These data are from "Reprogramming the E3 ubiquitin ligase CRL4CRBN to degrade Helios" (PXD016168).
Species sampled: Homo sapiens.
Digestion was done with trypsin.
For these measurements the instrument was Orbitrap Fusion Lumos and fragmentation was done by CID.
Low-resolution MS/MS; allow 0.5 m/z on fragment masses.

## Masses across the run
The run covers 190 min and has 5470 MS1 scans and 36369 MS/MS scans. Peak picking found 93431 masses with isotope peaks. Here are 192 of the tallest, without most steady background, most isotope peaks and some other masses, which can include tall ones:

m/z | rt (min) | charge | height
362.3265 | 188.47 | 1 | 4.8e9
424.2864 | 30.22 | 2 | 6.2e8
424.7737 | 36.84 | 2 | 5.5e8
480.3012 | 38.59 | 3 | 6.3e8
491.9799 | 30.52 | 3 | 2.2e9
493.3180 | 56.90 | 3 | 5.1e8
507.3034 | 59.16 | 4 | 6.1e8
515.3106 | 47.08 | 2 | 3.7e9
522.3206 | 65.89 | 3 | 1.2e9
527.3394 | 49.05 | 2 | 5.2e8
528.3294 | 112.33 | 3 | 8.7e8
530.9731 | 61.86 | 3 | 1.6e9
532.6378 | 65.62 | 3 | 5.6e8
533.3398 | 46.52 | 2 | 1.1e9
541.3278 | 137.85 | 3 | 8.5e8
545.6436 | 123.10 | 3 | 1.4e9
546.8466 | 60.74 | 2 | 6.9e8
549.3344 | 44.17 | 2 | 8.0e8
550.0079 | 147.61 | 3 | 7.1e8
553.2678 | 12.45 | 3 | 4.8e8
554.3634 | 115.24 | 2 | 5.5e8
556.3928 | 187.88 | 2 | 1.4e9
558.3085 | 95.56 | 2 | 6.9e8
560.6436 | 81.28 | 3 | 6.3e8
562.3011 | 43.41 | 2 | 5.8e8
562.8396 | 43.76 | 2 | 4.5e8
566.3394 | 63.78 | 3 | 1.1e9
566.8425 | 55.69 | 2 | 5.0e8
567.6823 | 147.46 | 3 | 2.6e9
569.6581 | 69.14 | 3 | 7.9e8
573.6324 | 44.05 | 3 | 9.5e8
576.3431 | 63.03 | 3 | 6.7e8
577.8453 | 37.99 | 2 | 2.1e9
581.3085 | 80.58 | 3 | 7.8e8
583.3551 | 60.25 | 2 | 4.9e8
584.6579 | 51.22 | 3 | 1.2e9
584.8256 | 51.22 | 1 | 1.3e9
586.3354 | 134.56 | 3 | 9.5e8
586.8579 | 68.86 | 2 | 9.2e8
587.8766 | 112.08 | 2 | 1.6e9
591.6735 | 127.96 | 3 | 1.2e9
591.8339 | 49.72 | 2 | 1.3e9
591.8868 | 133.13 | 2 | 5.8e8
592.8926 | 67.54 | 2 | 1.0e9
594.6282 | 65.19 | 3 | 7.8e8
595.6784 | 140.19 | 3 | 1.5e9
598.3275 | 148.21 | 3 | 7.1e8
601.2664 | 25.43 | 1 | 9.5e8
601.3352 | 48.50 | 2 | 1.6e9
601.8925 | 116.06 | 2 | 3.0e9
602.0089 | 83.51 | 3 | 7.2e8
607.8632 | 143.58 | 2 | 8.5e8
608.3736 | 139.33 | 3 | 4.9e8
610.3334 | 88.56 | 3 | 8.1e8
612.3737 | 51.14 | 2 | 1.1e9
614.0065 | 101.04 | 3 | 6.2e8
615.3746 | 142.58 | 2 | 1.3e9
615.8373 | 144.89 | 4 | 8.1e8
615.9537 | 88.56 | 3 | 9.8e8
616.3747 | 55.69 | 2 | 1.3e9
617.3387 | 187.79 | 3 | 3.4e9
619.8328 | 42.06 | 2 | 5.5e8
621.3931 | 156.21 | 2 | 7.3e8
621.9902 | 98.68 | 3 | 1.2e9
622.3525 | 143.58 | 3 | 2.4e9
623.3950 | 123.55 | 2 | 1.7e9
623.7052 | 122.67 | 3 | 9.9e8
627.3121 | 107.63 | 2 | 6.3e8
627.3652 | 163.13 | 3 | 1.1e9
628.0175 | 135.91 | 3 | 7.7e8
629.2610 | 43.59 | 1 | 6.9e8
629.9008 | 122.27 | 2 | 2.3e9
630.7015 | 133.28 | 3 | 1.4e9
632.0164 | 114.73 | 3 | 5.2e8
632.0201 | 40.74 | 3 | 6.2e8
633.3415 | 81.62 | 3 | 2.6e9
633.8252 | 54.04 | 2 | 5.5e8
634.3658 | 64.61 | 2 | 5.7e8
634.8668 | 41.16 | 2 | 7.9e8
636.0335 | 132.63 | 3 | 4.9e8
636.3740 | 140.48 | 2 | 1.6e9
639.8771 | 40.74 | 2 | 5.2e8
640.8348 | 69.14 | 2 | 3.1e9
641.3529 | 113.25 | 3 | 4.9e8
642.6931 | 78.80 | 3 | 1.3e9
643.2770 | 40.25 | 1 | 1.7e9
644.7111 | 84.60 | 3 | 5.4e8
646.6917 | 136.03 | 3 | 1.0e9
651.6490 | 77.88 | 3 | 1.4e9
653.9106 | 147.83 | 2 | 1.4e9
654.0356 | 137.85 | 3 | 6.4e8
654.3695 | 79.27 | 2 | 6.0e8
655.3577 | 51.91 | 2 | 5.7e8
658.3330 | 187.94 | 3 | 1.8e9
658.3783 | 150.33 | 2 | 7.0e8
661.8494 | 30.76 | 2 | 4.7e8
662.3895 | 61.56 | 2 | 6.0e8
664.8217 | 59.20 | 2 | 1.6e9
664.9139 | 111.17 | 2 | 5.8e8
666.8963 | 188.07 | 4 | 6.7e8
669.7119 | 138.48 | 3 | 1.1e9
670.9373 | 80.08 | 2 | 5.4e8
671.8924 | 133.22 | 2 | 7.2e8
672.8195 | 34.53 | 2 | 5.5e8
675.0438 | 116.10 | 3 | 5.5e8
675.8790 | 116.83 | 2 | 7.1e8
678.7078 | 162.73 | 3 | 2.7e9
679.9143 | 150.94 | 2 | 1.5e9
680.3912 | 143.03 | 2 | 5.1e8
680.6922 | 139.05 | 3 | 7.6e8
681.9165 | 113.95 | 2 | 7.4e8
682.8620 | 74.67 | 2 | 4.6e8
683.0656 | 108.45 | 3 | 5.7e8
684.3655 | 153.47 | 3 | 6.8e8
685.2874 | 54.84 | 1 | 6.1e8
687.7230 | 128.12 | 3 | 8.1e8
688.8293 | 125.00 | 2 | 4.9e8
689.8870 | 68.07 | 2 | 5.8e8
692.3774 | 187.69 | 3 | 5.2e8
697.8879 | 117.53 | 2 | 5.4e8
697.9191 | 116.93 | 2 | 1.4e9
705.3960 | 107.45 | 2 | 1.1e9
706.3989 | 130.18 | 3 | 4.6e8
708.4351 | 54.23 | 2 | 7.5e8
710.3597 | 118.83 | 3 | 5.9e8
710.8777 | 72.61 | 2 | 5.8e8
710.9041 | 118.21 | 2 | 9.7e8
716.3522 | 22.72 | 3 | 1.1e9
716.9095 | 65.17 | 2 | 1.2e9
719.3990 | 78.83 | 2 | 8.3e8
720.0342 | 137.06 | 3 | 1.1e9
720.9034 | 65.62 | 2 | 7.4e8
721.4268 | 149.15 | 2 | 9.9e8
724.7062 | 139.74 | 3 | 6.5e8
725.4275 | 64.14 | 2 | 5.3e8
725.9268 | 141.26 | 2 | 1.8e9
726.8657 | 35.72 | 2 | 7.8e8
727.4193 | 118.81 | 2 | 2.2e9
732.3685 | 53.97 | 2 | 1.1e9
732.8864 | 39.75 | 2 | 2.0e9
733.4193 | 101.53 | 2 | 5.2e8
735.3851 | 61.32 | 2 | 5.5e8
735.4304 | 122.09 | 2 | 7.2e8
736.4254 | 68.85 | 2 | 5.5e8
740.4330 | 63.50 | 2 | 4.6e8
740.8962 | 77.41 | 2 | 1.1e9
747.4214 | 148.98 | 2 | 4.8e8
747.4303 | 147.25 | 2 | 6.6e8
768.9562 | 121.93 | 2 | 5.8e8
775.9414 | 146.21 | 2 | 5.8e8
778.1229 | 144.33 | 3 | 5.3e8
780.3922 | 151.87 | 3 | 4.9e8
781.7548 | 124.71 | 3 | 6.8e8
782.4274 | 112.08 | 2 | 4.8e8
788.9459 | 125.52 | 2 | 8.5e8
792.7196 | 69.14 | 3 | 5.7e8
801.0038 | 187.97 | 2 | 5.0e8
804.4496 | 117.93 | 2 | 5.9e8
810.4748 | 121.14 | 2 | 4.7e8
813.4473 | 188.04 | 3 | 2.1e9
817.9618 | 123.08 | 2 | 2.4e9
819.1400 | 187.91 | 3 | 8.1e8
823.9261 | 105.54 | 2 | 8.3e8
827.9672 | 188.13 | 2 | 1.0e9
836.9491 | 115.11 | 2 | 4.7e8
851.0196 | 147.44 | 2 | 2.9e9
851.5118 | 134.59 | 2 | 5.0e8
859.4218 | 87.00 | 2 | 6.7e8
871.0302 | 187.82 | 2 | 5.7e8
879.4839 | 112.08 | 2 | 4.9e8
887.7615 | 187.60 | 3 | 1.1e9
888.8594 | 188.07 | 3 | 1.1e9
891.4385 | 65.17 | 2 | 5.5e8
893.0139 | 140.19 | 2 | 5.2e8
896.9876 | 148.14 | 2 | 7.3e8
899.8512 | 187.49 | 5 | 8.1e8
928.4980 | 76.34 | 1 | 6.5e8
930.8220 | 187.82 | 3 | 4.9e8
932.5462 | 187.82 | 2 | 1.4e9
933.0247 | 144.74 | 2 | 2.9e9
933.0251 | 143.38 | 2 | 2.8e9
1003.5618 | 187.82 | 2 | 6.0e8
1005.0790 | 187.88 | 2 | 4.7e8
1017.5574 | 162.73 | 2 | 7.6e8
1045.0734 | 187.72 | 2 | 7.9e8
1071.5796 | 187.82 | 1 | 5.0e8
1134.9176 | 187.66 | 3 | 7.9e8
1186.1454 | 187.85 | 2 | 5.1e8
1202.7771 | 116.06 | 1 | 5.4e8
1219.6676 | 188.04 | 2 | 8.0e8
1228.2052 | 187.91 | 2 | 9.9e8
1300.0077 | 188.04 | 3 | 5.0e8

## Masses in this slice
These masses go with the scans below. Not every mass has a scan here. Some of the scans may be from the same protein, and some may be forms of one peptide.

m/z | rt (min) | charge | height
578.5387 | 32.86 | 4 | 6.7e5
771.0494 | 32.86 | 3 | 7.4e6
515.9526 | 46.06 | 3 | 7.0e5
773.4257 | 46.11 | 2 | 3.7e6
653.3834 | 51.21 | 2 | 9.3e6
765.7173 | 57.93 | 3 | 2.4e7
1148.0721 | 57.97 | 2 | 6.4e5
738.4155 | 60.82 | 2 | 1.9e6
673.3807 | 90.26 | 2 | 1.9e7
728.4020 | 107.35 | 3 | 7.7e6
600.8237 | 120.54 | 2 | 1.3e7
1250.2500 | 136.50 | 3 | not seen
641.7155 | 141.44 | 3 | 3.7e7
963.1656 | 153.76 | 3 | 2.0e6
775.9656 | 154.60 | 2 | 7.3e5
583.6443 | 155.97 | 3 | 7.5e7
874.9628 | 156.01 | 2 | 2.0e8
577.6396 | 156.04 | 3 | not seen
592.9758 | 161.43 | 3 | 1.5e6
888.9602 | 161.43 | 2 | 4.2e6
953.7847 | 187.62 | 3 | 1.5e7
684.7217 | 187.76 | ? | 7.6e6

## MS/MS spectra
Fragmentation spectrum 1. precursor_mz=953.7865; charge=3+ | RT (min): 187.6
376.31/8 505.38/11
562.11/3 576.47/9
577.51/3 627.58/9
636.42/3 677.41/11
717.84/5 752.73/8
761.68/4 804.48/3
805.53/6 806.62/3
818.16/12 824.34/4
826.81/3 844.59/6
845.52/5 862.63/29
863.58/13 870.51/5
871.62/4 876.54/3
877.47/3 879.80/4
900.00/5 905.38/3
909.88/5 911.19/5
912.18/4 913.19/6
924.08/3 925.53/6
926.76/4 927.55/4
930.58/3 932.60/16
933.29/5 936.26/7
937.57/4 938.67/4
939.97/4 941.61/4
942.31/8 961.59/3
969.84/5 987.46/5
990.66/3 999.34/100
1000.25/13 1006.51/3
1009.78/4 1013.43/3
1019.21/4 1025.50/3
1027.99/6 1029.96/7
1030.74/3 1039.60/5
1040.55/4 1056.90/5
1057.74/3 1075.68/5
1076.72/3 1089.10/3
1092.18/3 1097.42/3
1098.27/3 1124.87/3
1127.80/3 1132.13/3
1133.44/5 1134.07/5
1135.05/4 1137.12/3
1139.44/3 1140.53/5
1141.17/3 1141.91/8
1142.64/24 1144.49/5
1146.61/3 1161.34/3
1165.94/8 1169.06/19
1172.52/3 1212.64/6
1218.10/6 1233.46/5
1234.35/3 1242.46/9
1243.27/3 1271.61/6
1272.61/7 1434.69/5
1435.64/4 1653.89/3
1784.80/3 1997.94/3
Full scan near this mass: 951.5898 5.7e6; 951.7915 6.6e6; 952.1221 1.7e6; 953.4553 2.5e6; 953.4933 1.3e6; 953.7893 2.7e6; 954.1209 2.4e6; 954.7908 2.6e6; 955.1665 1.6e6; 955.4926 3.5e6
Peak identities: y1 (376.31), y2 (505.38), y3 (576.47), y4 (677.41), y5 (805.53), y6 (862.63), y7 (961.59), y8 (1075.68), b5 (876.54), b6 (1039.60), b7 (1140.53), b8 (1271.61), b9 (1434.69), b14²⁺ (999.34), b17²⁺ (1141.91), y6-H2O (844.59), b11-H2O²⁺ (818.16), y3 iso1 (577.51), y5 iso1 (806.62), y6 iso1 (863.58), b6 iso1 (1040.55), y8 iso1 (1076.72), b9 iso1 (1435.64)
Likeliest peptide: [TMT6plex]-QIC[Carbamidomethyl]NMYTMYSMMNVGQTAEK[TMT6plex] as its M+1 isotope (prob. 0.75); or [TMT6plex]-QIC[Carbamidomethyl]NMYTMYSMMN[Deamidated]VGQTAEK[TMT6plex] (prob. 0.15); or [TMT6plex]-QIC[Carbamidomethyl]N[Deamidated]MYTMYSMMNVGQTAEK[TMT6plex] (prob. 0.05)

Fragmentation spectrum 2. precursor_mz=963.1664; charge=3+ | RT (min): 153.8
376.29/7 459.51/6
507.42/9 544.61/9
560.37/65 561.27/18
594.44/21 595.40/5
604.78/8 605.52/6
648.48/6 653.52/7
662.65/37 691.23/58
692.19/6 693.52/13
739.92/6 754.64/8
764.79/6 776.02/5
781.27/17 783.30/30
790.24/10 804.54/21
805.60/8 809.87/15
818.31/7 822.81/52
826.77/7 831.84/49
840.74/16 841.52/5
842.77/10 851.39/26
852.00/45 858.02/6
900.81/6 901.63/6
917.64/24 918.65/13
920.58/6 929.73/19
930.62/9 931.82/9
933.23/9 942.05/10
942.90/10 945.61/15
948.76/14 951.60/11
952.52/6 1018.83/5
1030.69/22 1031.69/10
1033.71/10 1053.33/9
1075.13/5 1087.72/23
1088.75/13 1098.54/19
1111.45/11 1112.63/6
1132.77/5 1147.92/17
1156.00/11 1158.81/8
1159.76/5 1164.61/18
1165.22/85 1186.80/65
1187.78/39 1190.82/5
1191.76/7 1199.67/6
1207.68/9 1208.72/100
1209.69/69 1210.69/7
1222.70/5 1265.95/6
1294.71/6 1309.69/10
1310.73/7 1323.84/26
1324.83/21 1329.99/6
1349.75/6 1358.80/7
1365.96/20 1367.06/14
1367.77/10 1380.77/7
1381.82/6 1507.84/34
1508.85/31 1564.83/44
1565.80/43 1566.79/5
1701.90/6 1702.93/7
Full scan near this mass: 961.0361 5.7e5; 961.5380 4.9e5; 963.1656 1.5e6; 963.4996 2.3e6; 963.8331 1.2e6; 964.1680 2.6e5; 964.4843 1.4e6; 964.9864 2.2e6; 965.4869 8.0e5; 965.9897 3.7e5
Peak identities: y1 (376.29), y2 (507.42), y3 (594.44), y4 (693.52), y6 (951.60), y8 (1208.72), y9 (1309.69), y11 (1507.84), y11²⁺ (754.64), y12 (1564.83), y12²⁺ (783.30), y13 (1701.90), y13²⁺ (851.39), y15²⁺ (929.73), y19²⁺ (1164.61), y21²⁺ (1265.95), b4 (560.37), b6 (804.54), b7 (917.64), b8 (1030.69), b9 (1087.72), b9²⁺ (544.61), b10 (1186.80), b11 (1323.84), b11²⁺ (662.65), b12 (1380.77), b12²⁺ (691.23), b14²⁺ (790.24), b15²⁺ (840.74), b20²⁺ (1147.92), y15-H2O²⁺ (920.58), b11-H2O²⁺ (653.52), b14-H2O²⁺ (781.27), b15-H2O²⁺ (831.84), a10 (1158.81), b18²⁺ or y17-H2O²⁺ (1033.71), b4 iso1 (561.27), y3 iso1 (595.40), b7 iso1 (918.65), y6 iso1 (952.52), b8 iso1 (1031.69), b9 iso1 (1088.75), b10 iso1 (1187.78), y8 iso1 (1209.69), y9 iso1 (1310.73), b11 iso1 (1324.83), b12 iso1 (1381.82), y11 iso1 (1508.85), y12 iso1 (1565.80), y13 iso1 (1702.93)
Likeliest peptide: [TMT6plex]-AGSN[Deamidated]MLLIGVHGPTTPC[Carbamidomethyl]EEVSMK[TMT6plex] (prob. 0.95)

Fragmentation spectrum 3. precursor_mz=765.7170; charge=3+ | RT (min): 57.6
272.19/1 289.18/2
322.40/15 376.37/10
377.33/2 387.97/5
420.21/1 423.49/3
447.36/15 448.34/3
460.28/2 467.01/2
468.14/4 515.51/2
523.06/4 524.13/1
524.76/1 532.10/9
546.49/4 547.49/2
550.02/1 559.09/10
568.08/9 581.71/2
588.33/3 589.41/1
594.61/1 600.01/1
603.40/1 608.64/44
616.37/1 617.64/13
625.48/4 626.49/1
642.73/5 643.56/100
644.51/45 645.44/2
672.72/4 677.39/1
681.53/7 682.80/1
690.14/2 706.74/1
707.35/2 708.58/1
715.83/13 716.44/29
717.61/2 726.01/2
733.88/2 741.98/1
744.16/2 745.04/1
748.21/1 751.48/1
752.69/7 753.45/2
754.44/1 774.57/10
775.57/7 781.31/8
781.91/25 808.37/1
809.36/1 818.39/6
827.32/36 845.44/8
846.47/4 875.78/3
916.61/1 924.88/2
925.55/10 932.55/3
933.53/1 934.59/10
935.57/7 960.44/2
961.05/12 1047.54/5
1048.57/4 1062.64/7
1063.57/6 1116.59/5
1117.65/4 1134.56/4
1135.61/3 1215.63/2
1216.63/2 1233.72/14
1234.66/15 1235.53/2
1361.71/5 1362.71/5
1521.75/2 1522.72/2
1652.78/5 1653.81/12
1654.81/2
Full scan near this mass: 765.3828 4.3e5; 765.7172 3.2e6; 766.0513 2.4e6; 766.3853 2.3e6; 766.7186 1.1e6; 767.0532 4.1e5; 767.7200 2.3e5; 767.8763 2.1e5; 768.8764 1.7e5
Peak identities: y1 (376.37), y2 (447.36), y3 (546.49), y4 (643.56), y4²⁺ (322.40), y5 (774.57), y5²⁺ (387.97), y6 (934.59), y7 (1062.64), y7²⁺ (532.10), b3 (588.33), b4 (716.44), b5 (845.44), b6 (932.55), b7 (1047.54), b8 (1134.56), b8²⁺ (568.08), b9 (1233.72), b9²⁺ (617.64), b10 (1361.71), b10²⁺ (681.53), b11 (1521.75), b12 (1652.78), b12²⁺ (827.32), b8-H2O (1116.59), b8-H2O²⁺ (559.09), b9-H2O²⁺ (608.64), y1 iso1 (377.33), y2 iso1 (448.34), y3 iso1 (547.49), b3 iso1 (589.41), y4 iso1 (644.51), b4 iso1 (717.61), y5 iso1 (775.57), b5 iso1 (846.47), b6 iso1 (933.53), y6 iso1 (935.57), b7 iso1 (1048.57), b8-H2O iso1 (1117.65), b8 iso1 (1135.61)
Likeliest peptide: [TMT6plex]-TEQQESDSVQC[Carbamidomethyl]MPVAK[TMT6plex] (prob. 0.99)

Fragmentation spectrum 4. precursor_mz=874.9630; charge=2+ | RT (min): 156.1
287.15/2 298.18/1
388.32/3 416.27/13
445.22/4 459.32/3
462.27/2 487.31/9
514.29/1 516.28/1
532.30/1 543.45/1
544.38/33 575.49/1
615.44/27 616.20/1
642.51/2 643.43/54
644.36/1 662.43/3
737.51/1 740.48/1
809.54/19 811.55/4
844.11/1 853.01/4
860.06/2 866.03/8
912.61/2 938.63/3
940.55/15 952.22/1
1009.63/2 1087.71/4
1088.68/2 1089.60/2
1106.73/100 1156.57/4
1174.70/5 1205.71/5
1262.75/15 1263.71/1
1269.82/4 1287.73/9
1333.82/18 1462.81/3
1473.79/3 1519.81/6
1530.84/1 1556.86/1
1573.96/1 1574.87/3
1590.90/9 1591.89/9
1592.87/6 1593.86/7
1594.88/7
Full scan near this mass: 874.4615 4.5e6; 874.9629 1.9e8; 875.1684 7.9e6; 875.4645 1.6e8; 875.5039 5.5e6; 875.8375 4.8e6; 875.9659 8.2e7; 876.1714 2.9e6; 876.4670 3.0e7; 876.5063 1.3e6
Peak identities: y4 (575.49), y5 (662.43), y6 (809.54), y7 (938.63), y9 (1106.73), y10 (1205.71), y11 (1262.75), y12 (1333.82), y13 (1462.81), b1 (287.15), b2 (416.27), b3 (487.31), b4 (544.38), b5 (643.43), b6 (740.48), b7 (811.55), b8 (940.55), b9 (1087.71), b10 (1174.70), b11 (1287.73), b12 (1473.79), b13 (1574.87), y3-NH3 (445.22), y9-NH3 (1089.60), b10-H2O (1156.57), b11-H2O (1269.82), b13-H2O (1556.86), a2 (388.32), a3 (459.32), a5 (615.44), p-H2O²⁺ (866.03), y11 iso1 (1263.71)
Likeliest peptide: [TMT6plex]-GEAGVPAEFSIWTR (prob. 0.99)

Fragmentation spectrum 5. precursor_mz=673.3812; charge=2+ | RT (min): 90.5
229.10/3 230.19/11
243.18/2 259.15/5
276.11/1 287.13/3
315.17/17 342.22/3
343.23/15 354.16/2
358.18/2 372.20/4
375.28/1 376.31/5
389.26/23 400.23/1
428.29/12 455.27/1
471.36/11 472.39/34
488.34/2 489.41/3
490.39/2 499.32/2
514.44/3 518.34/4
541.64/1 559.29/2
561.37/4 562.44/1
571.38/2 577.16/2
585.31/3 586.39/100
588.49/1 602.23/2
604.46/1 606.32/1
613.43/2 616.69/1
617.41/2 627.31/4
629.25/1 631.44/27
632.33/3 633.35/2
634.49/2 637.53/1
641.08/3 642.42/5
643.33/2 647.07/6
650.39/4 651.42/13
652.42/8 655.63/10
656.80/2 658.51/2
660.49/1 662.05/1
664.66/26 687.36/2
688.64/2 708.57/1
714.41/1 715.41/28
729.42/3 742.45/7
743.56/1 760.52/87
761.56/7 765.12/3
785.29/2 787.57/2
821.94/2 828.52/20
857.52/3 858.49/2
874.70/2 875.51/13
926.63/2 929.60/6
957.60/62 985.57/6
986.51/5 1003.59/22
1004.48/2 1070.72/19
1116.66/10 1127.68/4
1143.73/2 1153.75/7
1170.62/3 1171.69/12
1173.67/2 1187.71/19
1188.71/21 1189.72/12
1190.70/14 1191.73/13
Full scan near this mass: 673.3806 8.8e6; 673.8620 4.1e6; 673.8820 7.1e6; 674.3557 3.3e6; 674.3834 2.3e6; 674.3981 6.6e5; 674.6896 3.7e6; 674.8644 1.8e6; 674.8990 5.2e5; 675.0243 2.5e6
Peak identities: y3 (389.26), y4 (518.34), y5 (631.44), y6 (760.52), y7 (875.51), y8 (1003.59), b1 (343.23), b2 (471.36), b3 (586.39), b4 (715.41), b5 (828.52), b6 (957.60), b7 (1070.72), b8 (1171.69), y2-NH3 (259.15), y6-H2O (742.45), y7-H2O (857.52), y8-H2O (985.57), b8-H2O (1153.75), a1 (315.17), a6 (929.60), a8 (1143.73), p-H2O²⁺ (664.66), y5 iso1 (632.33), y6-H2O iso1 (743.56), y6 iso1 (761.56), y8 iso1 (1004.48)
Likeliest peptide: [TMT6plex]-LQDELELTR (prob. 0.99)

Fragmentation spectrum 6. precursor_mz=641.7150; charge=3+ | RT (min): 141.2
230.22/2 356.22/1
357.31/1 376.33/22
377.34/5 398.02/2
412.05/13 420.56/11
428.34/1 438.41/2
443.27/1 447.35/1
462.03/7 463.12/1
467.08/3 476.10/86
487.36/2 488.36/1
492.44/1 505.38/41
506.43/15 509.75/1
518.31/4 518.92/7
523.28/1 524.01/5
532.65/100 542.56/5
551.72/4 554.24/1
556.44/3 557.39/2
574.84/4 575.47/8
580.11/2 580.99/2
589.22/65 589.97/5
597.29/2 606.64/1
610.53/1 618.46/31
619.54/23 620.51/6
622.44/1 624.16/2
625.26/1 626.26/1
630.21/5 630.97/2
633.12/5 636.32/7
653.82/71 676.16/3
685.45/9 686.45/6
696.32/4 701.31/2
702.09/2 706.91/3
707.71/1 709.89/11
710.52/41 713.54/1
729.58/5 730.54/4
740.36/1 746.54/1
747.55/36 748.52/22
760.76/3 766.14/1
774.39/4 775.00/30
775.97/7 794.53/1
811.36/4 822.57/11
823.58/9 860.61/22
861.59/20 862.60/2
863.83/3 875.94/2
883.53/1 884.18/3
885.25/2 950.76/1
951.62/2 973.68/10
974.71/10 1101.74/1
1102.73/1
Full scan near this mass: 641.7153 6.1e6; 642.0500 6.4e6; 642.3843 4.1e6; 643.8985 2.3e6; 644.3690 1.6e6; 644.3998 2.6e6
Peak identities: y1 (376.33), y2 (505.38), y3 (618.46), y4 (747.55), y5 (860.61), y6 (973.68), b3 (556.44), b4 (685.45), b5 (822.57), b5²⁺ (412.05), b6²⁺ (476.10), b7²⁺ (532.65), b8²⁺ (589.22), b9²⁺ (653.82), b10²⁺ (709.89), y4-H2O (729.58), y1 iso1 (377.34), y2 iso1 (506.43), y4 iso1 (748.52)
Likeliest peptide: [TMT6plex]-NVLEHQLLELEK[TMT6plex] (prob. 0.99)

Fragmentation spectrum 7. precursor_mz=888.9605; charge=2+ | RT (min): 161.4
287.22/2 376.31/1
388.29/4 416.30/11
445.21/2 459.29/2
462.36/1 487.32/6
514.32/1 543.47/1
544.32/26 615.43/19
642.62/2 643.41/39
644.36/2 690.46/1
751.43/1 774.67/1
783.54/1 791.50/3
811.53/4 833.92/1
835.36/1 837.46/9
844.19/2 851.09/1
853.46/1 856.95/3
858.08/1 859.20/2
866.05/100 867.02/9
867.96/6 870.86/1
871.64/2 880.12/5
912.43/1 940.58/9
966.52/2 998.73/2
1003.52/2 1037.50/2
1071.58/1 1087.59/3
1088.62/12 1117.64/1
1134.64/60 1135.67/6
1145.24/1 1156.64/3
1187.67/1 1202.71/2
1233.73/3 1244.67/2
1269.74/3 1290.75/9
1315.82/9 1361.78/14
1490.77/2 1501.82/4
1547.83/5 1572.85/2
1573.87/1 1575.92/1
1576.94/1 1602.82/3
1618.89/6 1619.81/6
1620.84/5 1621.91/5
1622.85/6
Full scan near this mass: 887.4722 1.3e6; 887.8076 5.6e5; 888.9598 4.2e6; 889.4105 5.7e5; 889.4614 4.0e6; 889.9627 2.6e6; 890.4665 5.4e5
Relative to scan 4, the neutral mass is about 28.00 Da heavier. Recurring here: scan 4's b2, b3, b4, b5, b7, b8 and b9. Moved by the same mass: scan 4's b10 to 1202.71, b11 to 1315.82, b12 to 1501.82, b13 to 1602.82, y5 to 690.46.
Peak identities: y3 (462.36), y5 (690.46), y6 (837.46), y9 (1134.64), y10 (1233.73), y11 (1290.75), y12 (1361.78), y13 (1490.77), b2 (416.30), b3 (487.32), b4 (544.32), b5 (643.41), b7 (811.53), b8 (940.58), b9 (1087.59), b10 (1202.71), b11 (1315.82), b12 (1501.82), b13 (1602.82), a2 (388.29), a5 (615.43), p-H2O²⁺ (880.12), b5 iso1 (644.36), y9 iso1 (1135.67)
Likeliest peptide: [TMT6plex]-GEAGVPAEFS[Formyl]IWTR (prob. 0.90)

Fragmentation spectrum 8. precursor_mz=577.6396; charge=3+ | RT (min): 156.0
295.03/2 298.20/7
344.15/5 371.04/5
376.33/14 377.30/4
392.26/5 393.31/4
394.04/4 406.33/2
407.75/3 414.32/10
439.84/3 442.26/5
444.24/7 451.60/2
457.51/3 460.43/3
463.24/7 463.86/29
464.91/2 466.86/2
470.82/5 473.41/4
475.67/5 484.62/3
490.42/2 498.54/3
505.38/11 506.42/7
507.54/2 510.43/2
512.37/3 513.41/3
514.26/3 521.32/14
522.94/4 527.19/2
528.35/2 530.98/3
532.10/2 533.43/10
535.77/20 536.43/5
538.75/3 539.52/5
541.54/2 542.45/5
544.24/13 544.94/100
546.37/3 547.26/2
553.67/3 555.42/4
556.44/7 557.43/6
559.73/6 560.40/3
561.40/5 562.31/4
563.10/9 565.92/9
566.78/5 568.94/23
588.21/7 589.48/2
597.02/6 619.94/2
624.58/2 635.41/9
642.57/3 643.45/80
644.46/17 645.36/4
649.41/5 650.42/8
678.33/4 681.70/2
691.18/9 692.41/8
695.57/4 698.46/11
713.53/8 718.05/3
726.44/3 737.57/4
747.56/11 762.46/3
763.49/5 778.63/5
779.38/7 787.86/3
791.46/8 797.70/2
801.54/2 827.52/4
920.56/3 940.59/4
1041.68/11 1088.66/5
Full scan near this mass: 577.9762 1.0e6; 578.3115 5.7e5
Against scan 4, this peptide measures about 18.01 Da lighter. Shared peaks include that scan's b5 and b8. Shifted by that mass: that scan's y6 to 791.46, y7 to 920.56, y9 to 1088.66.
Peak identities: y3 (444.24), y6 (791.46), y7 (920.56), y9 (1088.66), y9²⁺ (544.94), b5 (643.45), b8 (940.59), b11-H2O²⁺ (635.41), b4 or b9²⁺ (544.24)
Likeliest peptide: [TMT6plex]-GEAGVPAEFSIWT[Dehydrated]R (prob. 0.80)

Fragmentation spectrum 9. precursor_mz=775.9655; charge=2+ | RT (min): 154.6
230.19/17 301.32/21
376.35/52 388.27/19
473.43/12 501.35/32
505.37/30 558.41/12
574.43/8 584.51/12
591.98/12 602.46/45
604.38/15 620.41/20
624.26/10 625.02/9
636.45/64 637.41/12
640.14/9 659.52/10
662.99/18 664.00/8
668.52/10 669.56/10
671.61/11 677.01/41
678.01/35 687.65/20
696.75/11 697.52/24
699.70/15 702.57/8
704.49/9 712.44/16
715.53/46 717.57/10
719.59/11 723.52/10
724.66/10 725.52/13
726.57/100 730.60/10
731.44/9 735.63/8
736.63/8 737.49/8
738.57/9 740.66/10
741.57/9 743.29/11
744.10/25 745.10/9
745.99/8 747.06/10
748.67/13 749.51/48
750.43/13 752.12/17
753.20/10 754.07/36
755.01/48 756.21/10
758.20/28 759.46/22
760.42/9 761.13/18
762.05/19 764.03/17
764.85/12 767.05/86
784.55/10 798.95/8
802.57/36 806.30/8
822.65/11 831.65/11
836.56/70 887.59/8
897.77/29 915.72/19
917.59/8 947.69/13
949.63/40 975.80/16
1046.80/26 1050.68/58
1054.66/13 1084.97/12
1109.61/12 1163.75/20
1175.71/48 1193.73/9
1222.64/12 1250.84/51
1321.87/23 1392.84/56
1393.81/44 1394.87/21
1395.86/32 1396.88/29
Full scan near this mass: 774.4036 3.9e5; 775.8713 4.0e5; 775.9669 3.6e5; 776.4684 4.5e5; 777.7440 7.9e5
Peak identities: y1 (376.35), y2 (505.37), y3 (636.45), y4 (749.51), y5 (836.56), y6 (949.63), y7 (1050.68), y8 (1163.75), y9 (1250.84), b1 (301.32), b2 (388.27), b3 (501.35), b4 (602.46), b5 (715.53), b6 (802.57), b7 (915.72), b8 (1046.80), b9 (1175.71), b4-H2O (584.51), b5-H2O (697.52), b6-H2O (784.55), a3 (473.43), a4 (574.43), a7 (887.59), p-H2O²⁺ (767.05), y3 iso1 (637.41), y4 iso1 (750.43)
Likeliest peptide: [TMT6plex]-ASLTLSLMEK[TMT6plex] (prob. 0.99)

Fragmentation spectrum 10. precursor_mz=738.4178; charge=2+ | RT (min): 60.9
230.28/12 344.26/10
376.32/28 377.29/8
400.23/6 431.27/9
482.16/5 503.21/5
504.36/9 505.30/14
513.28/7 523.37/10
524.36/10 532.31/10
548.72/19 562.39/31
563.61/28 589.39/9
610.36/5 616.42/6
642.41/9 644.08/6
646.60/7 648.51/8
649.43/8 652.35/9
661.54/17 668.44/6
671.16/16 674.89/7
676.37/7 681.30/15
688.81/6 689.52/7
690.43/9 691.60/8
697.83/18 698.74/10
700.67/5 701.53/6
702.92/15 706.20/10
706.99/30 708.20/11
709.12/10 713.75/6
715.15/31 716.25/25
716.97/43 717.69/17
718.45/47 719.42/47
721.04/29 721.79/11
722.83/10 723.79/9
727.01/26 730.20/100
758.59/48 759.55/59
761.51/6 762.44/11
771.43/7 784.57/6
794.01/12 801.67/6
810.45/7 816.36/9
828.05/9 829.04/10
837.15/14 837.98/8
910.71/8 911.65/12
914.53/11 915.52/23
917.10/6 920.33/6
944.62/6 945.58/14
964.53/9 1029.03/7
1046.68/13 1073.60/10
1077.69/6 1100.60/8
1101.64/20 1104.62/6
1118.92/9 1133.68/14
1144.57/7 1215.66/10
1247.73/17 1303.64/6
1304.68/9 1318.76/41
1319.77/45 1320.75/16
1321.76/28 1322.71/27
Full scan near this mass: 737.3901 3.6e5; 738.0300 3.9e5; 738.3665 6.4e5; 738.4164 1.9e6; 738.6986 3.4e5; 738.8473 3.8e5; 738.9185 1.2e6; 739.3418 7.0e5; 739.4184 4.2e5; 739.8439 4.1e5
Peak identities: y1 (376.32), y2 (562.39), y3 (661.54), y4 (758.59), y6 (944.62), y7²⁺ (523.37), b1 (344.26), b2 (431.27), b3 (532.31), b4 (589.39), b5 (718.45), b7 (914.53), b8 (1100.60), b5-NH3 (701.53), a3 (504.36), a5 (690.43), y1 iso1 (377.29)
Likeliest peptide: [TMT6plex]-NSTGEPVWK[TMT6plex] (prob. 0.99)

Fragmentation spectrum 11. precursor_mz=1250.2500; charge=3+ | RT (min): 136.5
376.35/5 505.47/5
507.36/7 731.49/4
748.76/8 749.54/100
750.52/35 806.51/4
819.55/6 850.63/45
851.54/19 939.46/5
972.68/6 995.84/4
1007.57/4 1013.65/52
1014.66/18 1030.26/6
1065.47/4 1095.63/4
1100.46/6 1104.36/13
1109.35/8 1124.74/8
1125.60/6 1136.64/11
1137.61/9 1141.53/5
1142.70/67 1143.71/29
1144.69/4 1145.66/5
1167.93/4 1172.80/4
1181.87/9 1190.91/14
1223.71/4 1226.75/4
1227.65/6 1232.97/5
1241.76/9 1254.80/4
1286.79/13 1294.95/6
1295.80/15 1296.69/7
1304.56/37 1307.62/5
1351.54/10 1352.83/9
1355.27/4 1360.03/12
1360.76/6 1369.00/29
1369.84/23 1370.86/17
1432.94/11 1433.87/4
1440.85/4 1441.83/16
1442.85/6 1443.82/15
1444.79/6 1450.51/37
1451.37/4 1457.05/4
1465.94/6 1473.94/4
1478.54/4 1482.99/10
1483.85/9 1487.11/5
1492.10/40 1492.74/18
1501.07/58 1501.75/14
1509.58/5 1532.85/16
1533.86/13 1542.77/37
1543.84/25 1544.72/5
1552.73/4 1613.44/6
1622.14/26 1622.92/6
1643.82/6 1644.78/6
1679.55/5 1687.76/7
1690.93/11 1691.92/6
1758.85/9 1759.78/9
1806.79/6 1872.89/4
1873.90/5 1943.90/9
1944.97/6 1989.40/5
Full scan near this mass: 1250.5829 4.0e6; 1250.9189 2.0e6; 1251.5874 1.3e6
Peak identities: y1 (376.35), y2 (505.47), y4 (749.54), y5 (850.63), y6 (1013.65), y7 (1142.70), y8 (1241.76), y9 (1369.84), y10 (1532.85), y12 (1690.93), y17²⁺ (1104.36), y23²⁺ (1465.94), y27²⁺ (1622.14), b5 (507.36), b9 (819.55), b11 (1007.57), b12 (1136.64), b13 (1296.69), b14 (1443.82), b15 (1542.77), b16 (1643.82), b17 (1758.85), b18 (1872.89), b19 (1943.90), b19²⁺ (972.68), b20²⁺ (1030.26), b22²⁺ (1109.35), b23²⁺ (1190.91), b24²⁺ (1254.80), b25²⁺ (1304.56), b26²⁺ (1369.00), b27²⁺ (1450.51), y7-H2O (1124.74), y8-H2O (1223.71), y9-NH3 (1352.83), b23-H2O²⁺ (1181.87), b28²⁺ or y24²⁺ (1501.07), y4 iso1 (750.52), y5 iso1 (851.54), y6 iso1 (1014.66), y7-H2O iso1 (1125.60), b12 iso1 (1137.61), y7 iso1 (1143.71), y9 iso1 (1370.86), b14 iso1 (1444.79), y10 iso1 (1533.86), b15 iso1 (1543.84), b16 iso1 (1644.78), y12 iso1 (1691.92), b17 iso1 (1759.78), b18 iso1 (1873.90), b19 iso1 (1944.97)
Likeliest peptide: AHIANPSGASTEC[Carbamidomethyl]FVTDNADGTYQVEYTPFEK[TMT6plex] (prob. 0.99)

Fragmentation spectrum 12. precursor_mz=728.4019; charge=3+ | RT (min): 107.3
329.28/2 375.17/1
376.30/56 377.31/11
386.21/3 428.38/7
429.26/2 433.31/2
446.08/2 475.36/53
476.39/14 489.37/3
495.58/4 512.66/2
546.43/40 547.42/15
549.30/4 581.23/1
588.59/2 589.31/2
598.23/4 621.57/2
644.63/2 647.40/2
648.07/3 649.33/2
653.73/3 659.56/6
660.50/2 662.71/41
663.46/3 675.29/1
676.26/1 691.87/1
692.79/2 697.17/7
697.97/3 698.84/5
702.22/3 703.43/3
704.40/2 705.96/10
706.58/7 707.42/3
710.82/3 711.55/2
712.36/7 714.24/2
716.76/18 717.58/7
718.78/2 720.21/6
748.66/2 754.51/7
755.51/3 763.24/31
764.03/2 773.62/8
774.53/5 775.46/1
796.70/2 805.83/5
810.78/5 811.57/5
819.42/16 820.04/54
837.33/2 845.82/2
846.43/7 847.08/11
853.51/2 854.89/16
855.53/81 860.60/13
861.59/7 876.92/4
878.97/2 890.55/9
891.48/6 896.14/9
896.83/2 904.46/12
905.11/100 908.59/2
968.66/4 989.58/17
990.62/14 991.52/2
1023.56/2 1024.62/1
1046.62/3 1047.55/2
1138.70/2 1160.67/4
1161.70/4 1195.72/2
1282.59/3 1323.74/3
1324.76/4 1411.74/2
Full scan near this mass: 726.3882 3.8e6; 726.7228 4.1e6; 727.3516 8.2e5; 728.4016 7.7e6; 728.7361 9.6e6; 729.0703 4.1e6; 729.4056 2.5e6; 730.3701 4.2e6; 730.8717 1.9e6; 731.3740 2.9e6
Peak identities: y1 (376.30), y2 (475.36), y3 (546.43), y4 (659.56), y6 (773.62), y7 (860.60), y13²⁺ (711.55), b1 (329.28), b2 (428.38), b6 (819.42), b7 (890.55), b8 (989.58), b9 (1046.62), b10 (1160.67), b11 (1323.74), b11²⁺ (662.71), b12²⁺ (705.96), b14²⁺ (763.24), b16²⁺ (854.89), b17²⁺ (904.46), y1 iso1 (377.31), b2 iso1 (429.26), y2 iso1 (476.39), y3 iso1 (547.42), y4 iso1 (660.50), y6 iso1 (774.53), y7 iso1 (861.59), b7 iso1 (891.48), b9 iso1 (1047.55)
Likeliest peptide: [TMT6plex]-VVC[Carbamidomethyl]SSGAVGNYSGGLAVK[TMT6plex] (prob. 0.99)

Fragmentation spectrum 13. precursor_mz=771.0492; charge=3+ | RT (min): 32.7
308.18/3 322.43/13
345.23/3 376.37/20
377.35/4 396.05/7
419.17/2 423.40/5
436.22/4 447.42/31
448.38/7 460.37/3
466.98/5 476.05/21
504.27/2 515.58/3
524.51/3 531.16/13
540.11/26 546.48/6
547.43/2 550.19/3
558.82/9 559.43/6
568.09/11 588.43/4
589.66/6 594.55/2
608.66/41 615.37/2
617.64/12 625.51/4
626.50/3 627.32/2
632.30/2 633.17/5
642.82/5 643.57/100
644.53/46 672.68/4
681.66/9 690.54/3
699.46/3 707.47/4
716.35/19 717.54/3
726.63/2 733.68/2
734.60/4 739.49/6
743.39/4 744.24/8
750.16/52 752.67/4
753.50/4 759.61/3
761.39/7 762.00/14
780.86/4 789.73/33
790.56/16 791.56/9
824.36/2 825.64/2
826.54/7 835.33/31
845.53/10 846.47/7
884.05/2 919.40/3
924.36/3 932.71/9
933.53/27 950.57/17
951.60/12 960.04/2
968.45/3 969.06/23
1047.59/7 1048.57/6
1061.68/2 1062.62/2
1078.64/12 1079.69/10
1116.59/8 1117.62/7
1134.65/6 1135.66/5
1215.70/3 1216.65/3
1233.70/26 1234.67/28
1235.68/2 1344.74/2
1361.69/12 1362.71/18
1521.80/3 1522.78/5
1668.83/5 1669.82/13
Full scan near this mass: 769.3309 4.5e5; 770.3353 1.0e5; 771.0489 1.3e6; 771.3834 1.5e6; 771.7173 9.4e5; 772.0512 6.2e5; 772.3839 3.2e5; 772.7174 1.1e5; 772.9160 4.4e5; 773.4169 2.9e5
Relative to scan 3, the neutral mass is about 16.00 Da heavier. The peaks in common include that scan's b9²⁺, b10, b11, y1, y2, y3, y4 and y4²⁺. Shifted by that mass, divided by the ion's charge: that scan's b12 to 1668.83, b12²⁺ to 835.33, y5 to 790.56, y6 to 950.57, y7 to 1078.64.
Peak identities: y1 (376.37), y2 (447.42), y3 (546.48), y4 (643.57), y4²⁺ (322.43), y5 (790.56), y6 (950.57), y6²⁺ (476.05), y7 (1078.64), y7²⁺ (540.11), y10²⁺ (690.54), b2 (460.37), b3 (588.43), b4 (716.35), b5 (845.53), b7 (1047.59), b8 (1134.65), b8²⁺ (568.09), b9 (1233.70), b9²⁺ (617.64), b10 (1361.69), b11 (1521.80), b11²⁺ (761.39), b12 (1668.83), b12²⁺ (835.33), b15²⁺ (968.45), y4-H2O (625.51), y10-NH3 (1362.71), y12-H2O²⁺ (789.73), b4-NH3 (699.46), b8-H2O (1116.59), b8-H2O²⁺ (558.82), b9-H2O (1215.70), b9-NH3 (1216.65), b9-H2O²⁺ (608.66), b10²⁺ or y10-H2O²⁺ (681.66), y1 iso1 (377.35), y2 iso1 (448.38), y3 iso1 (547.43), y4 iso1 (644.53), b4 iso1 (717.54), y5 iso1 (791.56), y6 iso1 (951.60), y7 iso1 (1079.69), b8 iso1 (1135.66)
Likeliest peptide: [TMT6plex]-TEQQESDSVQC[Carbamidomethyl]M[Oxidation]PVAK[TMT6plex] (prob. 0.99)

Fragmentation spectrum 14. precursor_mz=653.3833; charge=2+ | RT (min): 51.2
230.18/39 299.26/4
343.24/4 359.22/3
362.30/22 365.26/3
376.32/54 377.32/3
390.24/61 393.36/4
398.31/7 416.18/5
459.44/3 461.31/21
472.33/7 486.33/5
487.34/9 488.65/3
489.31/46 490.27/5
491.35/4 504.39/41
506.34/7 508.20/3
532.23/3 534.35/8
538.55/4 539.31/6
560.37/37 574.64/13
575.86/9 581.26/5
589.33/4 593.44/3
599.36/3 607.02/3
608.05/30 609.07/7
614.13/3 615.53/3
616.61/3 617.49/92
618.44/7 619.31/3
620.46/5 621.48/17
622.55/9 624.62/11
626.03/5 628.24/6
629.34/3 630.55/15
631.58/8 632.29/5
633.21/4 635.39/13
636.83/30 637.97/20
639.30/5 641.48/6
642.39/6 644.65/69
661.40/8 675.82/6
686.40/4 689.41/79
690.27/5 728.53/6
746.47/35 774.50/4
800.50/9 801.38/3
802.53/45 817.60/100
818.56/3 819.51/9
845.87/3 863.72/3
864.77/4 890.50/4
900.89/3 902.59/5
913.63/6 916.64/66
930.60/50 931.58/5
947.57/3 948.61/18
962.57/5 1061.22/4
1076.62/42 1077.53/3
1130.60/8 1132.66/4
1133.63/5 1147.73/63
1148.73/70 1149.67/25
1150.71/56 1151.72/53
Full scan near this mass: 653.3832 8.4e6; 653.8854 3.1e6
Peak identities: y1 (376.32), y2 (504.39), y3 (617.49), y4 (746.47), y5 (817.60), y6 (916.64), b1 (390.24), b2 (489.31), b3 (560.37), b4 (689.41), b5 (802.53), b6 (930.60), y2-NH3 (487.34), y4-H2O (728.53), y5-NH3 (800.50), a1 (362.30), a2 (461.31), a4 (661.40), a5 (774.50), a6 (902.59), p-H2O²⁺ (644.65), y1 iso1 (377.32), b2 iso1 (490.27), y3 iso1 (618.44), b4 iso1 (690.27), y5-NH3 iso1 (801.38), y5 iso1 (818.56), b6 iso1 (931.58)
Likeliest peptide: [TMT6plex]-C[Carbamidomethyl]VAELQK[TMT6plex] (prob. 0.60); or [TMT6plex]-C[Carbamidomethyl]VAEIQK[TMT6plex] (prob. 0.40)

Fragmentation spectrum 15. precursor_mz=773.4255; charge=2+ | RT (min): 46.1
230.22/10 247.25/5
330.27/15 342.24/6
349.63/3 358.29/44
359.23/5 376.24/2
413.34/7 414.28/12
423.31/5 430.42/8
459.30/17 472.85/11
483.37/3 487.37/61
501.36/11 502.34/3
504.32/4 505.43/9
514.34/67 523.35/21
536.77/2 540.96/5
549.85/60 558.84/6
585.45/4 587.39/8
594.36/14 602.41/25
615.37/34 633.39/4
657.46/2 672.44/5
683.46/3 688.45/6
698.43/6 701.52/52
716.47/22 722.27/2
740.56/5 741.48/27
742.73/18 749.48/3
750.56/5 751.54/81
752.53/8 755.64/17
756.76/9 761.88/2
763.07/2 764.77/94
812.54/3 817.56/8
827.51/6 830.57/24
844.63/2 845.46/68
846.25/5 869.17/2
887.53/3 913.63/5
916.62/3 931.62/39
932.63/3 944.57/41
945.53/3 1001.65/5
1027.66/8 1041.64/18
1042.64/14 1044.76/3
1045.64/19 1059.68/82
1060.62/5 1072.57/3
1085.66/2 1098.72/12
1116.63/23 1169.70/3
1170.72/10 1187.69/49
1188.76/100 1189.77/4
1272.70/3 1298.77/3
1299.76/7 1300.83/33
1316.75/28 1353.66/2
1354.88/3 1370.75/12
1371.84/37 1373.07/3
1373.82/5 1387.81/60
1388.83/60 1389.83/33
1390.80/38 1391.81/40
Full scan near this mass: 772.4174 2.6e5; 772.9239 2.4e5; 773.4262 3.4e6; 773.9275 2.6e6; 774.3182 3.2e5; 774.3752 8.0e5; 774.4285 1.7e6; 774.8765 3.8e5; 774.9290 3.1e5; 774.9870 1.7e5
Peak identities: y4 (430.42), y5 (501.36), y6 (602.41), y7 (701.52), y8 (830.57), y9 (931.62), y10 (1059.68), y11 (1188.76), b1 (358.29), b2 (487.37), b3 (615.37), b4 (716.47), b5 (845.46), b6 (944.57), b7 (1045.64), b8 (1116.63), b9 (1187.69), b10 (1300.83), b11 (1371.84), y4-NH3 (413.34), y5-H2O (483.37), y6-NH3 (585.45), y7-H2O (683.46), y8-H2O (812.54), y9-H2O (913.63), y10-H2O (1041.64), b4-H2O (698.43), b5-H2O (827.51), b7-H2O (1027.66), b8-H2O (1098.72), b9-H2O (1169.70), b11-NH3 (1354.88), a1 (330.27), a2 (459.30), a3 (587.39), a4 (688.45), a5 (817.56), a6 (916.62), y11-H2O or b9-NH3 (1170.72), p-H2O²⁺ (764.77), y5 iso1 (502.34), y9 iso1 (932.63), b6 iso1 (945.53), y10 iso1 (1060.62), y11 iso1 (1189.77)
Likeliest peptide: [TMT6plex]-QEQTEVTAALAR (prob. 0.99)

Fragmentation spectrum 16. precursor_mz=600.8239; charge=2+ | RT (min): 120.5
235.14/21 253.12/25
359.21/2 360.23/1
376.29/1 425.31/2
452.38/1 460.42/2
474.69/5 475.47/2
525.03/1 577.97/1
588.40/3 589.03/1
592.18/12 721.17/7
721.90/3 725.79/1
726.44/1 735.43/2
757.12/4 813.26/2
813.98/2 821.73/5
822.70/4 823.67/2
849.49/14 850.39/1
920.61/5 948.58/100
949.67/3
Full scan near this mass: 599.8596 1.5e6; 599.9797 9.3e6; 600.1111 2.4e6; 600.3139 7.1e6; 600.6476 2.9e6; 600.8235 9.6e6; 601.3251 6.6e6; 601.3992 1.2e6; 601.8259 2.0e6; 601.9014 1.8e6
Peak identities: y2 (253.12), b3 (588.40), b4 (735.43), b5 (849.49), b6 (948.58), y2-H2O (235.14), a6 (920.61), p-H2O²⁺ (592.18), b5 iso1 (850.39), b6 iso1 (949.67)
Likeliest peptide: [TMT6plex]-MLNFNVPH (prob. 0.95)

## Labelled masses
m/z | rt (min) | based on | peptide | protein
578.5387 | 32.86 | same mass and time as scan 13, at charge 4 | [TMT6plex]-TEQQESDSVQC[Carbamidomethyl]M[Oxidation]PVAK[TMT6plex] | NACC1
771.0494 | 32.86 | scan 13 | [TMT6plex]-TEQQESDSVQC[Carbamidomethyl]M[Oxidation]PVAK[TMT6plex] | NACC1
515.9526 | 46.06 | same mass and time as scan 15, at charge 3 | [TMT6plex]-QEQTEVTAALAR | CEP250
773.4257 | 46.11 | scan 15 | [TMT6plex]-QEQTEVTAALAR | CEP250
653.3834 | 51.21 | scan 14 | [TMT6plex]-C[Carbamidomethyl]VAELQK[TMT6plex] (I or L uncertain) | CEP250 (or a close relative)
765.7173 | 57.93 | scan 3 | [TMT6plex]-TEQQESDSVQC[Carbamidomethyl]MPVAK[TMT6plex] | NACC1
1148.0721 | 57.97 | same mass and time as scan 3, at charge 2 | [TMT6plex]-TEQQESDSVQC[Carbamidomethyl]MPVAK[TMT6plex] | NACC1
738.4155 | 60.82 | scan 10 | [TMT6plex]-NSTGEPVWK[TMT6plex] | SCFD1
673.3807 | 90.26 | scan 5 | [TMT6plex]-LQDELELTR | CEP250
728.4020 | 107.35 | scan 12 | [TMT6plex]-VVC[Carbamidomethyl]SSGAVGNYSGGLAVK[TMT6plex] | MGMT
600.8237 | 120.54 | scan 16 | [TMT6plex]-MLNFNVPH | SCFD1
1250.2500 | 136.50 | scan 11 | AHIANPSGASTEC[Carbamidomethyl]FVTDNADGTYQVEYTPFEK[TMT6plex] | FLNB
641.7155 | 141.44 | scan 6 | [TMT6plex]-NVLEHQLLELEK[TMT6plex] | CEP250
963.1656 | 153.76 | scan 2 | [TMT6plex]-AGSN[Deamidated]MLLIGVHGPTTPC[Carbamidomethyl]EEVSMK[TMT6plex] | FLNB
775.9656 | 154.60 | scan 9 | [TMT6plex]-ASLTLSLMEK[TMT6plex] | CEP250
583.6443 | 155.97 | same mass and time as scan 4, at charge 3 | [TMT6plex]-GEAGVPAEFSIWTR | FLNB
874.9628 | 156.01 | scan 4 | [TMT6plex]-GEAGVPAEFSIWTR | FLNB
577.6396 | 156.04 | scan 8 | [TMT6plex]-GEAGVPAEFSIWT[Dehydrated]R (uncertain) | FLNB, if the peptide is right
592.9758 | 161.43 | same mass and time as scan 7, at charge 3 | [TMT6plex]-GEAGVPAEFS[Formyl]IWTR | FLNB
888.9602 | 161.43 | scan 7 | [TMT6plex]-GEAGVPAEFS[Formyl]IWTR | FLNB
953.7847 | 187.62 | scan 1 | [TMT6plex]-QIC[Carbamidomethyl]NMYTMYSMMNVGQTAEK[TMT6plex] as its M+1 isotope (uncertain) | NACC1
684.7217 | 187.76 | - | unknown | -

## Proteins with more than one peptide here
- Scans 1, 3 and 13: 2 peptides of Nucleus accumbens-associated protein 1 (NACC1, Q96RE7). These scans cover residues 168-183 and 299-318 of its 527 residues.
- Scans 2, 4, 7 and 11: 3 peptides of Filamin-B (FLNB, O75369). These scans cover residues 1268-1299, 2206-2219 and 2540-2562 of its 2602 residues. Scan 8 may belong here too.
- Scans 5, 6, 9, 14 and 15: 5 peptides of Centrosome-associated protein CEP250 (CEP250, Q9BV73). These scans cover residues 561-572, 1055-1064, 1522-1533, 2211-2219 and 2348-2354 of its 2442 residues. 1 of the peptides could also come from a close relative.
- Scans 10 and 16: 2 peptides of Sec1 family domain-containing protein 1 (SCFD1, Q8WVM8). These scans cover residues 26-33 and 36-44 of its 642 residues.